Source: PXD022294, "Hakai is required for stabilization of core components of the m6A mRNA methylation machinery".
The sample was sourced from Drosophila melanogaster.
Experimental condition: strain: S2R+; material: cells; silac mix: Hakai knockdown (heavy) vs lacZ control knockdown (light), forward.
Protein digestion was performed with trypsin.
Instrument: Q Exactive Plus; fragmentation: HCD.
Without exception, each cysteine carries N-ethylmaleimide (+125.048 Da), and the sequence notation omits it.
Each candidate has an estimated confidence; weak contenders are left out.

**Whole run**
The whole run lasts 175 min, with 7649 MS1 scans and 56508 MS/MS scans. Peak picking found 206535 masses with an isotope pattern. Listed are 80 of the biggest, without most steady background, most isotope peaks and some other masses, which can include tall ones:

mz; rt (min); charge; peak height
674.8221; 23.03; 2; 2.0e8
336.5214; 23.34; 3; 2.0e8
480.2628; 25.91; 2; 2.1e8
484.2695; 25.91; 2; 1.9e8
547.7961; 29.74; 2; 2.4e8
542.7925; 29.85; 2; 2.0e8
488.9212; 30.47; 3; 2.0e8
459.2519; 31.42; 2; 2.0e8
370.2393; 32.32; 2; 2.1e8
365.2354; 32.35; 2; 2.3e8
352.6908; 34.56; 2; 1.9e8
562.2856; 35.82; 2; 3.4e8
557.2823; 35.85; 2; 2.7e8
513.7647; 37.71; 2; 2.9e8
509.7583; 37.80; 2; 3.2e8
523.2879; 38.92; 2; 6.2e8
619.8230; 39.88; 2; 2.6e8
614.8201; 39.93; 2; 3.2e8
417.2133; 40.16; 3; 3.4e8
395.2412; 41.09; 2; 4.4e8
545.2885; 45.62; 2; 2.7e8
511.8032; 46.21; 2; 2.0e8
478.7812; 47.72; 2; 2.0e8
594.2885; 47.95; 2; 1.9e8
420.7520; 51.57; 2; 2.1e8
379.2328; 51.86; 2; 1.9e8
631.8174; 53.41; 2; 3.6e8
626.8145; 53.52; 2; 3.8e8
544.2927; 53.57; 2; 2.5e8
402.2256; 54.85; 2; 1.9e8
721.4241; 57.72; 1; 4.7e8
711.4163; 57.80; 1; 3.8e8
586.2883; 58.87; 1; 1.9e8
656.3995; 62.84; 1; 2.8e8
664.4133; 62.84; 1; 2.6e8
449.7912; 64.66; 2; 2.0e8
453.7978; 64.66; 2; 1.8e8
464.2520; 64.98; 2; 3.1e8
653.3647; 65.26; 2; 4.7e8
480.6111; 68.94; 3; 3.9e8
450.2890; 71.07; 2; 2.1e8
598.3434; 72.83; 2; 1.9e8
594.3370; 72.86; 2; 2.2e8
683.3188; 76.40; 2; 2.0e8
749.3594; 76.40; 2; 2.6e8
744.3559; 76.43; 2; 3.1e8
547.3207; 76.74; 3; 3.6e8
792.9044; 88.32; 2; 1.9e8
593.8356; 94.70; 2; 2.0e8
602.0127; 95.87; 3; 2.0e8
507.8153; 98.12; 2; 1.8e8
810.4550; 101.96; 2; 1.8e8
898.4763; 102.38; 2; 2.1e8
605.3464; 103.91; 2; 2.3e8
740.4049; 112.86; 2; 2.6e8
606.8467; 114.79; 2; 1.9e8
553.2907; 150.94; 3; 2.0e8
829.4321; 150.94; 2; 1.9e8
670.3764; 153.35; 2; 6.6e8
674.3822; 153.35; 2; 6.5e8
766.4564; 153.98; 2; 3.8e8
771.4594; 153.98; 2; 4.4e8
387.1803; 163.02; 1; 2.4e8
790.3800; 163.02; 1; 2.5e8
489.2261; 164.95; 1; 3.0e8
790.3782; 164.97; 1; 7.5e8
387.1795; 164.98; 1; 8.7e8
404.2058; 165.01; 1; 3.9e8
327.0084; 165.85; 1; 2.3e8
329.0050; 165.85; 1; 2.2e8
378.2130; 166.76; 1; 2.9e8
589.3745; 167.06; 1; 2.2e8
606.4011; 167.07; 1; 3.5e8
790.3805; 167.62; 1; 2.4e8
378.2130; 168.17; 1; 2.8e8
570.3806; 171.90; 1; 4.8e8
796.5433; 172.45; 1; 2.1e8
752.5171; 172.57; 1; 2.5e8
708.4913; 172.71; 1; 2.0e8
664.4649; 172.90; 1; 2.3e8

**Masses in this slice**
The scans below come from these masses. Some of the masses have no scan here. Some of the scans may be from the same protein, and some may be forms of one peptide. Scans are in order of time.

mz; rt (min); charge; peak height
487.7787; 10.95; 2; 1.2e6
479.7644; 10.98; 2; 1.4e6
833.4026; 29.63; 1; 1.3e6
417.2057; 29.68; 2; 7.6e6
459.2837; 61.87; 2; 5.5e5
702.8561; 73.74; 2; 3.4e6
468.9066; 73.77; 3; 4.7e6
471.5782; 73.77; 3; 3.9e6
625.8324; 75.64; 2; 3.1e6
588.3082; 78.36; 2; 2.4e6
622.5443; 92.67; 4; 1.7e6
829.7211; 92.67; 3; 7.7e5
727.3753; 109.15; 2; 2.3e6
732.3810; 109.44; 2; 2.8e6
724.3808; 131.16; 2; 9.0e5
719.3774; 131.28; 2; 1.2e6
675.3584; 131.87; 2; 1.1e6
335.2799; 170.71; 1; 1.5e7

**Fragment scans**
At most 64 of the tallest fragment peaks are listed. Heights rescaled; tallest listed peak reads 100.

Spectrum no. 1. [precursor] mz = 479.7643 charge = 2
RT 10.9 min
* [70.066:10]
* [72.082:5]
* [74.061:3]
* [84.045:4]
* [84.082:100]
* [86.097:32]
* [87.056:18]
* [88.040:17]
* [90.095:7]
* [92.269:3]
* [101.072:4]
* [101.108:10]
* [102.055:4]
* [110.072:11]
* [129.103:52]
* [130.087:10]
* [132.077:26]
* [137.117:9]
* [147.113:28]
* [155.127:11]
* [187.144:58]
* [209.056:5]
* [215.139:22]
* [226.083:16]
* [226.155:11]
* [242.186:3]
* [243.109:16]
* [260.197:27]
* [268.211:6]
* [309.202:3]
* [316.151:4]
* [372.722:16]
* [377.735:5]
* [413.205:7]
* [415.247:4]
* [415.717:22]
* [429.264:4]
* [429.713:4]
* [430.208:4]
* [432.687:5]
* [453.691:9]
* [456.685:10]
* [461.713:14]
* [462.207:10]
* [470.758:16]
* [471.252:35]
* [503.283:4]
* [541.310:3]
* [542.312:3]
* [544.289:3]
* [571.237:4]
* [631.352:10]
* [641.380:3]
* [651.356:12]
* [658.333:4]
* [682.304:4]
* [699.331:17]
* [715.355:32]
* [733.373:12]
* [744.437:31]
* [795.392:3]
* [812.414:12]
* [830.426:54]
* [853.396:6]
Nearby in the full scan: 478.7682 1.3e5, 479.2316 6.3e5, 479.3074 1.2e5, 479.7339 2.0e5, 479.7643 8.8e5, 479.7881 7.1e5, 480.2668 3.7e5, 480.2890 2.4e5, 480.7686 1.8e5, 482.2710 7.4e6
Proposed peptide: KPTENELK, 99%
Peak labels: 70.066 -> Imm-P, 74.061 -> Imm-T, 84.045 -> Imm-E-H2O, 84.082 -> Imm-K-NH3, 86.097 -> Imm-L/I, 87.056 -> Imm-N, 101.108 -> a1, 102.055 -> Imm-E, 129.103 -> y1-H2O, 130.087 -> y1-NH3, 147.113 -> y1, 226.155 -> b2, 242.186 -> y2-H2O, 260.197 -> y2, 415.717 -> y7 2+, 470.758 -> prec-H2O 2+, 471.252 -> prec-NH3 2+, 503.283 -> y4, 571.237 -> internal-PTENE, 682.304 -> b6-NH3, 699.331 -> b6, 733.373 -> y6, 795.392 -> b7-NH3, 812.414 -> b7, 830.426 -> y7

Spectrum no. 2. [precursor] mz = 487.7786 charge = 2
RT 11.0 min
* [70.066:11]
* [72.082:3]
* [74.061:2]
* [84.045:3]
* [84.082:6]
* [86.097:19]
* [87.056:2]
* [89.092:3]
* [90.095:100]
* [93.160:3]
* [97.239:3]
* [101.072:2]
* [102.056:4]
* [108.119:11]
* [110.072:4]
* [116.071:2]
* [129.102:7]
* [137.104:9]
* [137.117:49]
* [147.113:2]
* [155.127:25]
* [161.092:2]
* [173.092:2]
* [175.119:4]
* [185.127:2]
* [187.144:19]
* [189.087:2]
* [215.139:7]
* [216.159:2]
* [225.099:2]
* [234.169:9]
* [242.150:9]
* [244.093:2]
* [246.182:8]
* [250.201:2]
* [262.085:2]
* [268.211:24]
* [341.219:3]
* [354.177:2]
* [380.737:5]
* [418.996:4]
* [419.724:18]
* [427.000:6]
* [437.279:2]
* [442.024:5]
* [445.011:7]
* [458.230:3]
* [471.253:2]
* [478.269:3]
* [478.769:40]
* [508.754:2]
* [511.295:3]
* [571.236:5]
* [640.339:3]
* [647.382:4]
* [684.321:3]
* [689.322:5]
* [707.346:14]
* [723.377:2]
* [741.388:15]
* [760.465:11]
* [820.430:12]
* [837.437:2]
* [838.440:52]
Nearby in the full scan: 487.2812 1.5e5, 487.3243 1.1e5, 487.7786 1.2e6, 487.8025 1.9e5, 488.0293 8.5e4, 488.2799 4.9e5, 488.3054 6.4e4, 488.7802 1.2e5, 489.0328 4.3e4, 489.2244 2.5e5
Proposed peptide: K[Label:13C(6)15N(2)]PTENELK[Label:13C(6)15N(2)], 99%
Peak labels: 70.066 -> Imm-P, 74.061 -> Imm-T, 84.045 -> Imm-E-H2O, 86.097 -> Imm-L/I, 87.056 -> Imm-N, 102.056 -> Imm-E, 137.117 -> y1-H2O, 155.127 -> y1, 216.159 -> b2-H2O, 234.169 -> b2, 244.093 -> internal-EN, 250.201 -> y2-H2O, 268.211 -> y2, 354.177 -> b6 2+, 419.724 -> y7 2+, 478.769 -> prec-H2O 2+, 511.295 -> y4, 571.236 -> internal-PTENE, 640.339 -> y5, 684.321 -> internal-PTENEL, 707.346 -> b6, 723.377 -> y6-H2O, 741.388 -> y6, 820.430 -> b7, 838.440 -> y7

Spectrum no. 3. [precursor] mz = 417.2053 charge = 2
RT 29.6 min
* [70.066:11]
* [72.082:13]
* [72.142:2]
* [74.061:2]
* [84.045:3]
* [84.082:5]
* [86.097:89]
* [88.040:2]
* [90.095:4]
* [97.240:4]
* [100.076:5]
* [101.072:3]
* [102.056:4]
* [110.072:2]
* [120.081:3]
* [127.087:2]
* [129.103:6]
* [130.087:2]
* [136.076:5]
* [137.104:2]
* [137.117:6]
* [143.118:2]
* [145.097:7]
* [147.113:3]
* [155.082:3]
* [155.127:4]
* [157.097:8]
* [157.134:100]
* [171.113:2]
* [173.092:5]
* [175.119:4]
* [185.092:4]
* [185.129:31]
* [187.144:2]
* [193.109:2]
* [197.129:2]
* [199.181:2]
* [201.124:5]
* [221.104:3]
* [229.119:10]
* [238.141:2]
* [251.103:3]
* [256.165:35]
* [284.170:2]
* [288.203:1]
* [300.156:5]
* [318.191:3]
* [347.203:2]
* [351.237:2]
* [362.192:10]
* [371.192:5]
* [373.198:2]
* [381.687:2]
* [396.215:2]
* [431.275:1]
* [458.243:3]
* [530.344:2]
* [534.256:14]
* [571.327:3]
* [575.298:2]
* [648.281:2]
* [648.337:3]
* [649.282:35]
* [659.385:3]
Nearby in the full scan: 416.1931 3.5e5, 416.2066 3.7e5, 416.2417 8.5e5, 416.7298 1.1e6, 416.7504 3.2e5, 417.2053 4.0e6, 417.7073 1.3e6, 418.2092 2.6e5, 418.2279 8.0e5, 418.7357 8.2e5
Proposed peptide: ALDYDAR[Label:13C(6)15N(4)], 99%
Peak labels: 86.097 -> Imm-L/I, 88.040 -> Imm-D, 136.076 -> Imm-Y, 157.134 -> a2, 185.129 -> b2, 201.124 -> internal-LD-CO, 229.119 -> internal-LD, 256.165 -> y2, 300.156 -> b3, 371.192 -> y3, 381.687 -> y6 2+, 534.256 -> y4, 649.282 -> b6

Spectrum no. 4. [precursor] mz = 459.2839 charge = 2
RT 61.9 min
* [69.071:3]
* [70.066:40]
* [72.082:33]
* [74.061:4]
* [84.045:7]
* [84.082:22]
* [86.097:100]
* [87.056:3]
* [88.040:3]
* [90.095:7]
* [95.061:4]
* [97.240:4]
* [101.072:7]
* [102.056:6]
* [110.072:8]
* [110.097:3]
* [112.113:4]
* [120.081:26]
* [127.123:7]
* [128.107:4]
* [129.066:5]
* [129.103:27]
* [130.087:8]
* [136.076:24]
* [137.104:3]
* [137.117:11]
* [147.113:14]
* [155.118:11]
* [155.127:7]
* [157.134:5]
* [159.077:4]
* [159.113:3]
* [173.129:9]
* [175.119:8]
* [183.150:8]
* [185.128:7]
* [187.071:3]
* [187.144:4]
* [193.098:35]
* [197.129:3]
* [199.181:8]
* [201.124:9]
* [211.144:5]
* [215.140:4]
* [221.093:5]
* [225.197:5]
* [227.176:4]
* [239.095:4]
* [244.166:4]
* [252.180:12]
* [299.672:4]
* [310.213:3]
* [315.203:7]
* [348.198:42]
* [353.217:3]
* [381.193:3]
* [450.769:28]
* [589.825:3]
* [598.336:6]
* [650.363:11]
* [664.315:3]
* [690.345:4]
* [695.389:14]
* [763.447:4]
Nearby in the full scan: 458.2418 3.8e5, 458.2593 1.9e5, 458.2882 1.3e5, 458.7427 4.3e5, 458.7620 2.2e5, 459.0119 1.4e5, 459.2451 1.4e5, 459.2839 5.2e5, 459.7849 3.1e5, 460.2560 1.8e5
Proposed peptide: unassigned

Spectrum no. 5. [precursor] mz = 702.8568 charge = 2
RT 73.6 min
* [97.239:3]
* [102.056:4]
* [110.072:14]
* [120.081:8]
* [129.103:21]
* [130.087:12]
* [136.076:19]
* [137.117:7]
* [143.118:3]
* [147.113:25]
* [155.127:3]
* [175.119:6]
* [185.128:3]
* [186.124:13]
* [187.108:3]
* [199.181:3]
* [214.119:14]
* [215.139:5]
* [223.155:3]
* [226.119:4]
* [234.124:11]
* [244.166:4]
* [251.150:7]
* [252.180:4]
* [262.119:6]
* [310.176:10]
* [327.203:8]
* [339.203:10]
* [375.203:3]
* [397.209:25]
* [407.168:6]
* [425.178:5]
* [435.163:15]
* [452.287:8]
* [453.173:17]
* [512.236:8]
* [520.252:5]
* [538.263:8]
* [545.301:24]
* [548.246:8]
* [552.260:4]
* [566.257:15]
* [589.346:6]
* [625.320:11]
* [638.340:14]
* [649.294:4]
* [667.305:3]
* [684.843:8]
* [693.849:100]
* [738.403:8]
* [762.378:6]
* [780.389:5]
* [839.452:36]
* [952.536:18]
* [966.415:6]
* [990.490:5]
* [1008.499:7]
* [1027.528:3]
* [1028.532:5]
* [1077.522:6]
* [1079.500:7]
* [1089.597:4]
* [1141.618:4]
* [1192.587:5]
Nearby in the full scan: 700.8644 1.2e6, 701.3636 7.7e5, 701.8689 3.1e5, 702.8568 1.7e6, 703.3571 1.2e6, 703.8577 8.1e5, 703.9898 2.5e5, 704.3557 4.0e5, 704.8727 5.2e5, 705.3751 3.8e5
Proposed peptide: EGEHITILDSYK, 99%
Peak labels: 102.056 -> a1, 110.072 -> Imm-H, 129.103 -> y1-H2O, 130.087 -> y1-NH3, 136.076 -> Imm-Y, 147.113 -> y1, 215.139 -> internal-IT, 223.155 -> internal-HI-CO, 251.150 -> internal-HI, 310.176 -> y2, 397.209 -> y3, 425.178 -> a4, 435.163 -> b4-H2O, 453.173 -> b4, 512.236 -> y4, 538.263 -> a5, 545.301 -> y9 2+, 548.246 -> b5-H2O, 566.257 -> b5, 625.320 -> y5, 649.294 -> b6-H2O, 667.305 -> b6, 693.849 -> prec-H2O 2+, 738.403 -> y6, 762.378 -> b7-H2O, 780.389 -> b7, 839.452 -> y7, 952.536 -> y8, 990.490 -> b9-H2O, 1008.499 -> b9, 1077.522 -> b10-H2O, 1089.597 -> y9

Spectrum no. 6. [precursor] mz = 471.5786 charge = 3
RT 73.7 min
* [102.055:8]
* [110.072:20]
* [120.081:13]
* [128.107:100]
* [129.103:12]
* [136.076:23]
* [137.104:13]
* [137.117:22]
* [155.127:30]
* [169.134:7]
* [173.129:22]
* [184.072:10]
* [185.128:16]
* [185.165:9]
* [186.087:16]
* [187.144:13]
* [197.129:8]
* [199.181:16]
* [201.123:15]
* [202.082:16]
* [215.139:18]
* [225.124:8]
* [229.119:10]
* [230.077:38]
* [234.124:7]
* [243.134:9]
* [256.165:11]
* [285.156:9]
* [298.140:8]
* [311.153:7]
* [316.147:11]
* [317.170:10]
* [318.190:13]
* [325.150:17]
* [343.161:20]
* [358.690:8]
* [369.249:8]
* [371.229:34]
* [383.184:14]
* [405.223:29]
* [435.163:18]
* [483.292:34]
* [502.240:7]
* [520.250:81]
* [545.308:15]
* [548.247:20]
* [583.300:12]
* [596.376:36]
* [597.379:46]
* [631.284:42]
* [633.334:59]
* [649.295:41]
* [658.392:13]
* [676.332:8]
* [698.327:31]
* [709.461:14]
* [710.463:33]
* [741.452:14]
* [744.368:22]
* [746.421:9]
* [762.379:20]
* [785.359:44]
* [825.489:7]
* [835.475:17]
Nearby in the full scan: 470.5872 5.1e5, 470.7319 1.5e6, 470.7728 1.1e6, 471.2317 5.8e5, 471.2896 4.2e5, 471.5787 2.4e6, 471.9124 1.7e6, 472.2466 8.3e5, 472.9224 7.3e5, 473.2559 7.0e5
Relative to scan 5, the neutral mass is about 8.01 Da heavier. Moved by the same mass: that scan's y1 to 155.127, y2 to 318.190, y3 to 405.223, y4 to 520.250, y5 to 633.334.
Proposed peptide: EGEHITILDSYK[Label:13C(6)15N(2)], 99%
Peak labels: 102.055 -> a1, 110.072 -> Imm-H, 136.076 -> Imm-Y, 137.117 -> y1-H2O, 155.127 -> y1, 317.170 -> y5 2+, 318.190 -> y2, 325.150 -> b6-H2O 2+, 405.223 -> y3, 435.163 -> b4-H2O, 502.240 -> y4-H2O, 520.250 -> y4, 548.247 -> b5-H2O, 633.334 -> y5, 649.295 -> b6-H2O, 746.421 -> y6, 762.379 -> b7-H2O

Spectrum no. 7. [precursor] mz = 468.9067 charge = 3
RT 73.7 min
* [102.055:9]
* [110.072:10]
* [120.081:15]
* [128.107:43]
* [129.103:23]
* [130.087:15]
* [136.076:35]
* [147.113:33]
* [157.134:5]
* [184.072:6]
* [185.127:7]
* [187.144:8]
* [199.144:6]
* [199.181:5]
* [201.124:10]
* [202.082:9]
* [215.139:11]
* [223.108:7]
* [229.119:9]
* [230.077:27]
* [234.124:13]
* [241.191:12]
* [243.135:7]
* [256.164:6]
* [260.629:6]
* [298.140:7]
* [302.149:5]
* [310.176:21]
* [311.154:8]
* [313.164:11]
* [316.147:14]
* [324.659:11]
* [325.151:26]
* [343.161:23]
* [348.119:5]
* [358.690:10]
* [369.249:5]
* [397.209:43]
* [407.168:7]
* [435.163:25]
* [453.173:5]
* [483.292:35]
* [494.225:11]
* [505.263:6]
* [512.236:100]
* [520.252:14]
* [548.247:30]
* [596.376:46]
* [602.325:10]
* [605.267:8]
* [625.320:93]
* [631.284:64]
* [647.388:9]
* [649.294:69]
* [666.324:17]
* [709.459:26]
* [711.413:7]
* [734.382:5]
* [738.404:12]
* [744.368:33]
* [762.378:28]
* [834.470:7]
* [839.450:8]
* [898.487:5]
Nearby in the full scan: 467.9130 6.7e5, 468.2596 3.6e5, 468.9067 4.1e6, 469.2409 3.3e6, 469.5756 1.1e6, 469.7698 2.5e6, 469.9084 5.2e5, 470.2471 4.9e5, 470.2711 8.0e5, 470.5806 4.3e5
Same neutral mass as scan 5, in a different charge state and at about the same time. Recurring here: that scan's b4, y1, y2, y3, y4, y5, y6 and y7.
Proposed peptide: EGEHITILDSYK, 99%
Peak labels: 102.055 -> a1, 110.072 -> Imm-H, 129.103 -> y1-H2O, 130.087 -> y1-NH3, 136.076 -> Imm-Y, 147.113 -> y1, 187.144 -> internal-IT-CO, 201.124 -> internal-LD-CO, 215.139 -> internal-IT, 229.119 -> internal-LD, 310.176 -> y2, 313.164 -> y5 2+, 325.151 -> b6-H2O 2+, 397.209 -> y3, 435.163 -> b4-H2O, 453.173 -> b4, 494.225 -> y4-H2O, 512.236 -> y4, 548.247 -> b5-H2O, 625.320 -> y5, 649.294 -> b6-H2O, 738.404 -> y6, 762.378 -> b7-H2O, 839.450 -> y7

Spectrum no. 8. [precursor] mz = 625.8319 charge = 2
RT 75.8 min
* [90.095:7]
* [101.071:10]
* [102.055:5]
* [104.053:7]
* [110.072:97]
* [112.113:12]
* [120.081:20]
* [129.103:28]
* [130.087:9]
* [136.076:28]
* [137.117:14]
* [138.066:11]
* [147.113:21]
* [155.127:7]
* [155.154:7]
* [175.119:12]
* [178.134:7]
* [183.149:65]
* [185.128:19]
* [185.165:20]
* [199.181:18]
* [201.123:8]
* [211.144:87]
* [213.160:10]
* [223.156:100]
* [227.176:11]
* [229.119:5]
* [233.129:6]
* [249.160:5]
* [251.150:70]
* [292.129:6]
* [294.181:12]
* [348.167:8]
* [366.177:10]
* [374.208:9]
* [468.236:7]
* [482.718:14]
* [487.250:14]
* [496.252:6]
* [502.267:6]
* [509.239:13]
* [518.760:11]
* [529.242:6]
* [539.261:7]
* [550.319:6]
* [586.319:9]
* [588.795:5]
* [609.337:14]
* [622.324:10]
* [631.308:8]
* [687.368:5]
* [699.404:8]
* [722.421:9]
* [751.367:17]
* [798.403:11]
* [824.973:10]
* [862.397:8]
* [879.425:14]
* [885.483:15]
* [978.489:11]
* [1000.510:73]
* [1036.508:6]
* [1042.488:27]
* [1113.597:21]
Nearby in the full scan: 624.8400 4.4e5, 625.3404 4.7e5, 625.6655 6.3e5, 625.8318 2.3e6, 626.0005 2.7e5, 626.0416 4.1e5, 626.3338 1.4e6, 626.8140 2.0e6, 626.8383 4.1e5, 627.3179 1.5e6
Proposed peptide: HIDYILAYSR, 99%
Peak labels: 110.072 -> Imm-H, 136.076 -> Imm-Y, 175.119 -> y1, 185.128 -> internal-LA, 199.181 -> internal-IL-CO, 201.123 -> internal-ID-CO, 223.156 -> a2, 227.176 -> internal-IL, 229.119 -> internal-ID, 251.150 -> b2, 348.167 -> b3-H2O, 366.177 -> b3, 496.252 -> y4, 529.242 -> b4, 609.337 -> y5, 722.421 -> y6, 885.483 -> y7, 1000.510 -> y8, 1113.597 -> y9

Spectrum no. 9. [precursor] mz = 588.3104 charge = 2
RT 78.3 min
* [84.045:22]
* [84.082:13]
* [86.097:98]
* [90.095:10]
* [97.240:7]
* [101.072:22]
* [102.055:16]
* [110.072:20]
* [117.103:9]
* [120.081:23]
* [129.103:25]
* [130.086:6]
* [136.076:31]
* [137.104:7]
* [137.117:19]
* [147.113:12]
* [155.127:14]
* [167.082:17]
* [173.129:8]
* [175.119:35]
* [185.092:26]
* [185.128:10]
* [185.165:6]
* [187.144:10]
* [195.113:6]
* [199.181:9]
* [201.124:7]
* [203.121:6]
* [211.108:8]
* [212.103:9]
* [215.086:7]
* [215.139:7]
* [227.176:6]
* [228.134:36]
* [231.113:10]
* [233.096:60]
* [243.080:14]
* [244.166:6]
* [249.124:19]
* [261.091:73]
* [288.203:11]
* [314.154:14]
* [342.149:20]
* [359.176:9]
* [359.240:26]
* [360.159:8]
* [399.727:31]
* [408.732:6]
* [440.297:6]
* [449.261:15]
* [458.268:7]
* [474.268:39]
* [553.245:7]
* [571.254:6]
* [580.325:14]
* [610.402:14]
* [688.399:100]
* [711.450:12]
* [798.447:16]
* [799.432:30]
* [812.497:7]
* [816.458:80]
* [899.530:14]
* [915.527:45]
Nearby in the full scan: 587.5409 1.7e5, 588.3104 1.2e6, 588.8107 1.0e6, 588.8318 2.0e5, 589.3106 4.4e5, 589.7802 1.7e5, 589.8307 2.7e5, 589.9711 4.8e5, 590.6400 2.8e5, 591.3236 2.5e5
Proposed peptide: EMVQTLDAIR, 99%
Peak labels: 84.045 -> Imm-E-H2O, 86.097 -> Imm-L/I, 101.072 -> Imm-Q, 102.055 -> a1, 175.119 -> y1, 185.128 -> internal-AI, 187.144 -> internal-TL-CO, 215.139 -> internal-TL, 228.134 -> internal-VQ, 233.096 -> a2, 243.080 -> b2-H2O, 261.091 -> b2, 288.203 -> y2, 342.149 -> b3-H2O, 359.176 -> internal-MVQ, 359.240 -> y3, 360.159 -> b3, 399.727 -> y7-H2O 2+, 408.732 -> y7 2+, 449.261 -> y8-H2O 2+, 458.268 -> y8 2+, 474.268 -> y4, 571.254 -> b5-H2O, 688.399 -> y6, 798.447 -> y7-H2O, 799.432 -> y7-NH3, 816.458 -> y7, 915.527 -> y8

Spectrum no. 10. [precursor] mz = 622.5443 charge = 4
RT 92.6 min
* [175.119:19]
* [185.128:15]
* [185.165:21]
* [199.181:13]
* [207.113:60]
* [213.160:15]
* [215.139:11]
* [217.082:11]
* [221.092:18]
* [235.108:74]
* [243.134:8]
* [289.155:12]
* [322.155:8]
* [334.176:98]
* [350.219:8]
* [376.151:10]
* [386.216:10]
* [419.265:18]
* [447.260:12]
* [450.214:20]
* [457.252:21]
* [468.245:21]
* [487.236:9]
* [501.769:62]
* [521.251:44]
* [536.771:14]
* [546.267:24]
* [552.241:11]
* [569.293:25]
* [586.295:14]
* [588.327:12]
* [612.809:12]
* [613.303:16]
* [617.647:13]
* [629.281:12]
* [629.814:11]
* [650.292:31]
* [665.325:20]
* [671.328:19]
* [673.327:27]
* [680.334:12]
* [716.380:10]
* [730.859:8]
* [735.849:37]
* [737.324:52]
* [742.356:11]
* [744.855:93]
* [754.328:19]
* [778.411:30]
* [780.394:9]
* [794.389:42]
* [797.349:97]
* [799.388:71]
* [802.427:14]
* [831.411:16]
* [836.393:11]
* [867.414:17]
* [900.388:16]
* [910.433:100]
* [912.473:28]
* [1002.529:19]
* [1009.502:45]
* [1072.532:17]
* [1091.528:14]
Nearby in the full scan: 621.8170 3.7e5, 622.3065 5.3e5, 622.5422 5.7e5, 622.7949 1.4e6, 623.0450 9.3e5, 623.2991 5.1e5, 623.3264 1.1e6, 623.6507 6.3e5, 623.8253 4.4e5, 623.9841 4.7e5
Proposed peptide: IVHSHFDHVWTEVYSEAQM[Oxidation]R, 99%
Peak labels: 175.119 -> y1, 185.165 -> a2, 213.160 -> b2, 322.155 -> y2, 350.219 -> b3, 386.216 -> y3-CH4SO, 450.214 -> y3, 457.252 -> y4-CH4SO, 487.236 -> b8 2+, 521.251 -> y4, 536.771 -> b9 2+, 586.295 -> y5-CH4SO, 629.814 -> b10 2+, 650.292 -> y5, 671.328 -> b11-H2O 2+, 673.327 -> y6-CH4SO, 680.334 -> b11 2+, 735.849 -> b12-H2O 2+, 737.324 -> y6, 744.855 -> b12 2+, 794.389 -> b13 2+, 836.393 -> y7-CH4SO, 900.388 -> y7, 910.433 -> b15-H2O 2+, 1072.532 -> b9

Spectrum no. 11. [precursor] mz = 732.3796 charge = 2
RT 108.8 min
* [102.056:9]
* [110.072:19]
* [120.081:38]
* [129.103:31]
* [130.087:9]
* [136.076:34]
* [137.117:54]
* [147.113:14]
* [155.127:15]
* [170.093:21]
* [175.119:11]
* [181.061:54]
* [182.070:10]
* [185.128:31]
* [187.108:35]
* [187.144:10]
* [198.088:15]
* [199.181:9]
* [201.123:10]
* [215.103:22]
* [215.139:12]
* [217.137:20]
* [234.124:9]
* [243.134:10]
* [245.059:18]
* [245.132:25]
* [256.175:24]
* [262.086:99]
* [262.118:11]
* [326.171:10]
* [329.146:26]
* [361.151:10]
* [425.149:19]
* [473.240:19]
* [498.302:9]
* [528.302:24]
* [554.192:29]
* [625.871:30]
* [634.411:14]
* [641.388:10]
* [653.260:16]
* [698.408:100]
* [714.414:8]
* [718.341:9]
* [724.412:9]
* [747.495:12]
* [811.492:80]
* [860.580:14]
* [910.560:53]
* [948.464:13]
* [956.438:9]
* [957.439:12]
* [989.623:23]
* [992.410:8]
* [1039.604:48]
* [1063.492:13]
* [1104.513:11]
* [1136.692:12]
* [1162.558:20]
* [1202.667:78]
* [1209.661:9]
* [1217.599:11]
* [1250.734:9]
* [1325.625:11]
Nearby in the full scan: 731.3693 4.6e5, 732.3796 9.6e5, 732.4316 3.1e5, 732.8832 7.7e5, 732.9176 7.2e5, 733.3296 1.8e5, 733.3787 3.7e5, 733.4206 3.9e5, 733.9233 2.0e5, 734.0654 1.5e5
Proposed peptide: NM[Oxidation]YEVIGLTLER[Label:13C(6)15N(4)], 99%
Peak labels: 102.056 -> Imm-E, 136.076 -> Imm-Y, 185.128 -> y1, 187.144 -> internal-LT-CO, 198.088 -> b2-CH4SO, 215.139 -> internal-LT, 243.134 -> internal-LE, 245.059 -> b2-NH3, 262.086 -> b2, 361.151 -> b3-CH4SO, 425.149 -> b3, 528.302 -> y4, 554.192 -> b4, 641.388 -> y5, 653.260 -> b5, 698.408 -> y6, 811.492 -> y7, 910.560 -> y8, 1039.604 -> y9, 1202.667 -> y10

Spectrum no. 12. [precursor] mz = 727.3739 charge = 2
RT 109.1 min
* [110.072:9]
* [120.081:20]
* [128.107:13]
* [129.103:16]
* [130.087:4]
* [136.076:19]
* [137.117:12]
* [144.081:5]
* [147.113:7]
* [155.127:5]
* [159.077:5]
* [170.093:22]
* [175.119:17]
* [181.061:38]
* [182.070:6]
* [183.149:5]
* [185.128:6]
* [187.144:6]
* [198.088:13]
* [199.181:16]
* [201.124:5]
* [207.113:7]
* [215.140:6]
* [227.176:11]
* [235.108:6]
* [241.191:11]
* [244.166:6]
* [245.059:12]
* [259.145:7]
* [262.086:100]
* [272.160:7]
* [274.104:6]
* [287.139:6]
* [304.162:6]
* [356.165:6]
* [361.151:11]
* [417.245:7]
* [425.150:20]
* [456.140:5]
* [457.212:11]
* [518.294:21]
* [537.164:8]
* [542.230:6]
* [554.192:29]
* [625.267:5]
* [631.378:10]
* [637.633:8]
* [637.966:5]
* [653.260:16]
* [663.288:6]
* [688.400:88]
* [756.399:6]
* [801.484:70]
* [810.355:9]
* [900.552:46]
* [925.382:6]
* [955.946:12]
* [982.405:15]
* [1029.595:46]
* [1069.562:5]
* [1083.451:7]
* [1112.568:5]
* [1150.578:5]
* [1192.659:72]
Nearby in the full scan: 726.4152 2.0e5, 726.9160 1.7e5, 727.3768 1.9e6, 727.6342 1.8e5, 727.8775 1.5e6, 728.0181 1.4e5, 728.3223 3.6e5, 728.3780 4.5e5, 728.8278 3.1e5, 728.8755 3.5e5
Relative to scan 11, the neutral mass is about 10.01 Da lighter. Recurring here: scan 11's b2, b3, b4 and b5. Moved by the same mass: that scan's y1 to 175.119, y4 to 518.294, y5 to 631.378, y6 to 688.400, y7 to 801.484.
Proposed peptide: NM[Oxidation]YEVIGLTLER, 99%
Peak labels: 136.076 -> Imm-Y, 175.119 -> y1, 187.144 -> internal-LT-CO, 198.088 -> b2-CH4SO, 215.140 -> internal-LT, 245.059 -> b2-NH3, 262.086 -> b2, 272.160 -> internal-GLT, 287.139 -> y2-NH3, 304.162 -> y2, 361.151 -> b3-CH4SO, 417.245 -> y3, 425.150 -> b3, 518.294 -> y4, 537.164 -> b4-NH3, 554.192 -> b4, 625.267 -> a5, 631.378 -> y5, 653.260 -> b5, 688.400 -> y6, 801.484 -> y7, 900.552 -> y8, 1029.595 -> y9, 1150.578 -> b10, 1192.659 -> y10

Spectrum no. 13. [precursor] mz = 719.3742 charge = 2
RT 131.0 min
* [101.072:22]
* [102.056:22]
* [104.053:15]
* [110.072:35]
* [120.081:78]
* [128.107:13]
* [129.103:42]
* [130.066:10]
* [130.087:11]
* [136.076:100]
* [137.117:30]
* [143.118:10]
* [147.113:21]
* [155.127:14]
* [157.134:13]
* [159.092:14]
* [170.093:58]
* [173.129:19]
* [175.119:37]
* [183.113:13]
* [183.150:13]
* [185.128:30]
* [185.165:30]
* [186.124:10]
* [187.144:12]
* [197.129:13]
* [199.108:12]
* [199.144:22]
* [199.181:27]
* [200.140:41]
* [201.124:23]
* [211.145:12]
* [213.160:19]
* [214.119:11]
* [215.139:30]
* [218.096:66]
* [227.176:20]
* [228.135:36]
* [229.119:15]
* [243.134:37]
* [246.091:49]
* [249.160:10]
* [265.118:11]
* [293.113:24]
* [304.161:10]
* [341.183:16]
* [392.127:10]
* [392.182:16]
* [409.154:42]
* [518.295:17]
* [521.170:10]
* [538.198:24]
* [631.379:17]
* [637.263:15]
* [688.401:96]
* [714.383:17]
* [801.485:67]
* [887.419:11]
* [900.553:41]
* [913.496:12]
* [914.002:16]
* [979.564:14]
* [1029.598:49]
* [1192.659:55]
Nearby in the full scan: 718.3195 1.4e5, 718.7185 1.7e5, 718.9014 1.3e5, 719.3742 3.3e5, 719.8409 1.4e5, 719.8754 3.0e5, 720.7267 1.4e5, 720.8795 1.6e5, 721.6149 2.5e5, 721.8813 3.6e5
Compared with scan 12, this peptide measures about 16.00 Da lighter. Recurring here: scan 12's y2, y4, y5, y6, y7, y8, y9 and y10. Moved by the same mass: that scan's b2 to 246.091, b3 to 409.154, b4 to 538.198, b5 to 637.263.
Proposed peptide: NMYEVIGLTLER, 99%
Peak labels: 102.056 -> Imm-E, 104.053 -> Imm-M, 136.076 -> Imm-Y, 175.119 -> y1, 185.165 -> internal-VI-CO, 187.144 -> internal-LT-CO, 197.129 -> internal-LT-H2O, 201.124 -> internal-EV-CO, 213.160 -> internal-VI, 215.139 -> internal-LT, 218.096 -> a2, 229.119 -> internal-EV, 243.134 -> internal-LE, 246.091 -> b2, 265.118 -> internal-YE-CO, 293.113 -> internal-YE, 304.161 -> y2, 392.127 -> b3-NH3, 392.182 -> internal-YEV, 409.154 -> b3, 518.295 -> y4, 521.170 -> b4-NH3, 538.198 -> b4, 631.379 -> y5, 637.263 -> b5, 688.401 -> y6, 801.485 -> y7, 900.553 -> y8, 1029.598 -> y9, 1192.659 -> y10

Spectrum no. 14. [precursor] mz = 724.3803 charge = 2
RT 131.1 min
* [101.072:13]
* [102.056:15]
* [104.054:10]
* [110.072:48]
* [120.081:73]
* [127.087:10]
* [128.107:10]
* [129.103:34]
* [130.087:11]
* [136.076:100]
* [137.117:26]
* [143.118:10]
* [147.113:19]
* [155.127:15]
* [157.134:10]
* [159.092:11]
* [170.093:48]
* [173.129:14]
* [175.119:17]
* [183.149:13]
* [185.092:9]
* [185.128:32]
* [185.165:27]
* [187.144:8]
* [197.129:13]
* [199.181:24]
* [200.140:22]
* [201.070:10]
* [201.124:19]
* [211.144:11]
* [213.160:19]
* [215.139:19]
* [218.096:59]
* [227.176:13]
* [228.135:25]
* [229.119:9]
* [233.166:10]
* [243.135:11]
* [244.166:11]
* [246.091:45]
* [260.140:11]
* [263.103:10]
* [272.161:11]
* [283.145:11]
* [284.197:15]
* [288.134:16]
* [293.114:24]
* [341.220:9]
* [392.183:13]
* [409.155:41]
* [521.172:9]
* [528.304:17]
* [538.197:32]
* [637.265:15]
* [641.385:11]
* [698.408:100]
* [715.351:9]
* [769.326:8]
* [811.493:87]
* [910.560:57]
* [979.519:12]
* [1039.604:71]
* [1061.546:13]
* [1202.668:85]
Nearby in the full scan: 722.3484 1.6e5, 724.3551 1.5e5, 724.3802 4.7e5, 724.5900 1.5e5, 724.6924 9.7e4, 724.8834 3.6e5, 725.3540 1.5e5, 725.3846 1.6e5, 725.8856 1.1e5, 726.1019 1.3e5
Compared with scan 13, this peptide measures about 10.01 Da heavier. The peaks in common include scan 13's b2, b3, b4 and b5. Moved by the same mass: scan 13's y1 to 185.128, y4 to 528.304, y5 to 641.385, y6 to 698.408, y7 to 811.493.
Proposed peptide: NMYEVIGLTLER[Label:13C(6)15N(4)], 99%
Peak labels: 102.056 -> Imm-E, 104.054 -> Imm-M, 136.076 -> Imm-Y, 185.128 -> y1, 185.165 -> internal-VI-CO, 187.144 -> internal-LT-CO, 197.129 -> internal-LT-H2O, 201.124 -> internal-EV-CO, 213.160 -> internal-VI, 215.139 -> internal-LT, 218.096 -> a2, 229.119 -> internal-EV, 243.135 -> internal-LE, 246.091 -> b2, 272.161 -> internal-GLT, 284.197 -> internal-IGL, 293.114 -> internal-YE, 392.183 -> internal-YEV, 409.155 -> b3, 521.172 -> b4-NH3, 528.304 -> y4, 538.197 -> b4, 637.265 -> b5, 641.385 -> y5, 698.408 -> y6, 811.493 -> y7, 910.560 -> y8, 1039.604 -> y9, 1202.668 -> y10

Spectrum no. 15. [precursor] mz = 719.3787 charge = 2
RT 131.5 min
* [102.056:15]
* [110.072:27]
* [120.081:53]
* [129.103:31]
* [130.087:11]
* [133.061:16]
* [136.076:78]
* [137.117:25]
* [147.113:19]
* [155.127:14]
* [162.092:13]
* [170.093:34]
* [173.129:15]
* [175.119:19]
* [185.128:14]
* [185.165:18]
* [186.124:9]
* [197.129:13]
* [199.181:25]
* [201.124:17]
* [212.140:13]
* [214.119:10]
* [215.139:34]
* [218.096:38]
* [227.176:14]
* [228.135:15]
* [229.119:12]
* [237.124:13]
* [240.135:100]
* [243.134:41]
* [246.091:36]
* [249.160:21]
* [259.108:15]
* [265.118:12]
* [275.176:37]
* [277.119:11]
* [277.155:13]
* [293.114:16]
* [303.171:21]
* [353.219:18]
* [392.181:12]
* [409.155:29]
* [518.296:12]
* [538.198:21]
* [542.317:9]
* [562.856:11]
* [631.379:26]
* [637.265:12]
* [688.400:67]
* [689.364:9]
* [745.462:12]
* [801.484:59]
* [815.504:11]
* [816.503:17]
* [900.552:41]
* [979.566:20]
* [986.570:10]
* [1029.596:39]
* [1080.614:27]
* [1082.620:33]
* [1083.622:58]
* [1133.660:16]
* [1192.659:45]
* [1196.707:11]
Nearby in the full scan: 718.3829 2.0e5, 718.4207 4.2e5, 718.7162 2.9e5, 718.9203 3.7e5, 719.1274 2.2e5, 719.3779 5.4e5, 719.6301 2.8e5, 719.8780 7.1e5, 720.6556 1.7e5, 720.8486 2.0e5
Same precursor as scan 13 and at about the same time. Recurring here: that scan's y1, y4, y5, y6, y7, y8, y9 and y10.
Proposed peptide: NMYEVIGLTLER, 99%
Peak labels: 102.056 -> Imm-E, 136.076 -> Imm-Y, 175.119 -> y1, 218.096 -> a2, 246.091 -> b2, 392.181 -> internal-YEV, 409.155 -> b3, 518.296 -> y4, 538.198 -> b4, 631.379 -> y5, 637.265 -> b5, 688.400 -> y6, 801.484 -> y7, 900.552 -> y8, 1029.596 -> y9, 1192.659 -> y10

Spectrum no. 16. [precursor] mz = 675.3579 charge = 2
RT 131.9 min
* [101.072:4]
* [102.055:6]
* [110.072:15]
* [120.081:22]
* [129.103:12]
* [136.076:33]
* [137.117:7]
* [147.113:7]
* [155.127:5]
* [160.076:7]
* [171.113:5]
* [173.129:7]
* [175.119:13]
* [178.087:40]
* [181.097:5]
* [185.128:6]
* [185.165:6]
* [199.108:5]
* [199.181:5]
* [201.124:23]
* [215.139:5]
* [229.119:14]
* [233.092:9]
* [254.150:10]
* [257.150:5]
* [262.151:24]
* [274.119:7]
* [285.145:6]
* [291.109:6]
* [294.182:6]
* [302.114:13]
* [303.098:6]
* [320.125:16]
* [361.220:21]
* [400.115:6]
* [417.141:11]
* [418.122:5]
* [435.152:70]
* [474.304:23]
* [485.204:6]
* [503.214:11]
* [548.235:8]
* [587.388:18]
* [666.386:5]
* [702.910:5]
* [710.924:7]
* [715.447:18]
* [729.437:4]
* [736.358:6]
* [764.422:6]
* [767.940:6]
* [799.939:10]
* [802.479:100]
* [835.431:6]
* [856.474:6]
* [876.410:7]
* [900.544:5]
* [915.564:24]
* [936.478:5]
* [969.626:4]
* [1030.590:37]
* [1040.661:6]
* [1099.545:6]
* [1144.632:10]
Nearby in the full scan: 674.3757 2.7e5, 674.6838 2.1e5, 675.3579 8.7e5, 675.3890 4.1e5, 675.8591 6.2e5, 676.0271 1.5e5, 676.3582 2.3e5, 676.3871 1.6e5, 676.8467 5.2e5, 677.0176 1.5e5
Proposed peptide: [Acetyl]-YNDISQLLVSR, 65%
Peak labels: 101.072 -> Imm-Q, 136.076 -> Imm-Y, 173.129 -> internal-IS-CO, 175.119 -> y1, 178.087 -> a1, 201.124 -> internal-IS, 229.119 -> internal-DI, 262.151 -> y2, 302.114 -> b2-H2O, 303.098 -> b2-NH3, 320.125 -> b2, 361.220 -> y3, 417.141 -> b3-H2O, 418.122 -> b3-NH3, 435.152 -> b3, 474.304 -> y4, 548.235 -> b4, 587.388 -> y5, 715.447 -> y6, 802.479 -> y7, 876.410 -> b7, 915.564 -> y8, 1030.590 -> y9, 1144.632 -> y10

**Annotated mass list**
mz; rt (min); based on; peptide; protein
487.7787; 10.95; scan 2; K[Label:13C(6)15N(2)]PTENELK[Label:13C(6)15N(2)]; Pngl
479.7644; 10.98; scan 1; KPTENELK; Pngl
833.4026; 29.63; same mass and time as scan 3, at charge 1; ALDYDAR[Label:13C(6)15N(4)]; Pngl
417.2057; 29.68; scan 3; ALDYDAR[Label:13C(6)15N(4)]; Pngl
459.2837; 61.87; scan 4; unlabelled; -
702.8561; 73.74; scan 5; EGEHITILDSYK; Pngl
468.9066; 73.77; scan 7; EGEHITILDSYK; Pngl
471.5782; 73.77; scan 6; EGEHITILDSYK[Label:13C(6)15N(2)]; Pngl
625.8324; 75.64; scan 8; HIDYILAYSR; Pngl
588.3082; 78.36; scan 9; EMVQTLDAIR; Pngl
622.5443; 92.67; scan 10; IVHSHFDHVWTEVYSEAQM[Oxidation]R; Pngl
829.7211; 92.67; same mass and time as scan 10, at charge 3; IVHSHFDHVWTEVYSEAQM[Oxidation]R; Pngl
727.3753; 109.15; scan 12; NM[Oxidation]YEVIGLTLER; Pngl
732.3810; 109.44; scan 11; NM[Oxidation]YEVIGLTLER[Label:13C(6)15N(4)]; Pngl
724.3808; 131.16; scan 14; NMYEVIGLTLER[Label:13C(6)15N(4)]; Pngl
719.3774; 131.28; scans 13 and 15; NMYEVIGLTLER; Pngl
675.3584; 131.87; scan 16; [Acetyl]-YNDISQLLVSR (uncertain); Pngl, if the peptide is right
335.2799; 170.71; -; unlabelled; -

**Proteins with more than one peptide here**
- Scans 1, 2, 3, 5, 6, 7, 8, 9, 10, 11, 12, 13, 14 and 15: 7 peptides of Peptide-N(4)-(N-acetyl-beta-glucosaminyl)asparagine amidase (Pngl, Q7KRR5). These scans cover residues 309-335, 359-368, 396-405, 424-443 and 496-507 of its 631 residues. Scan 16 may belong here too.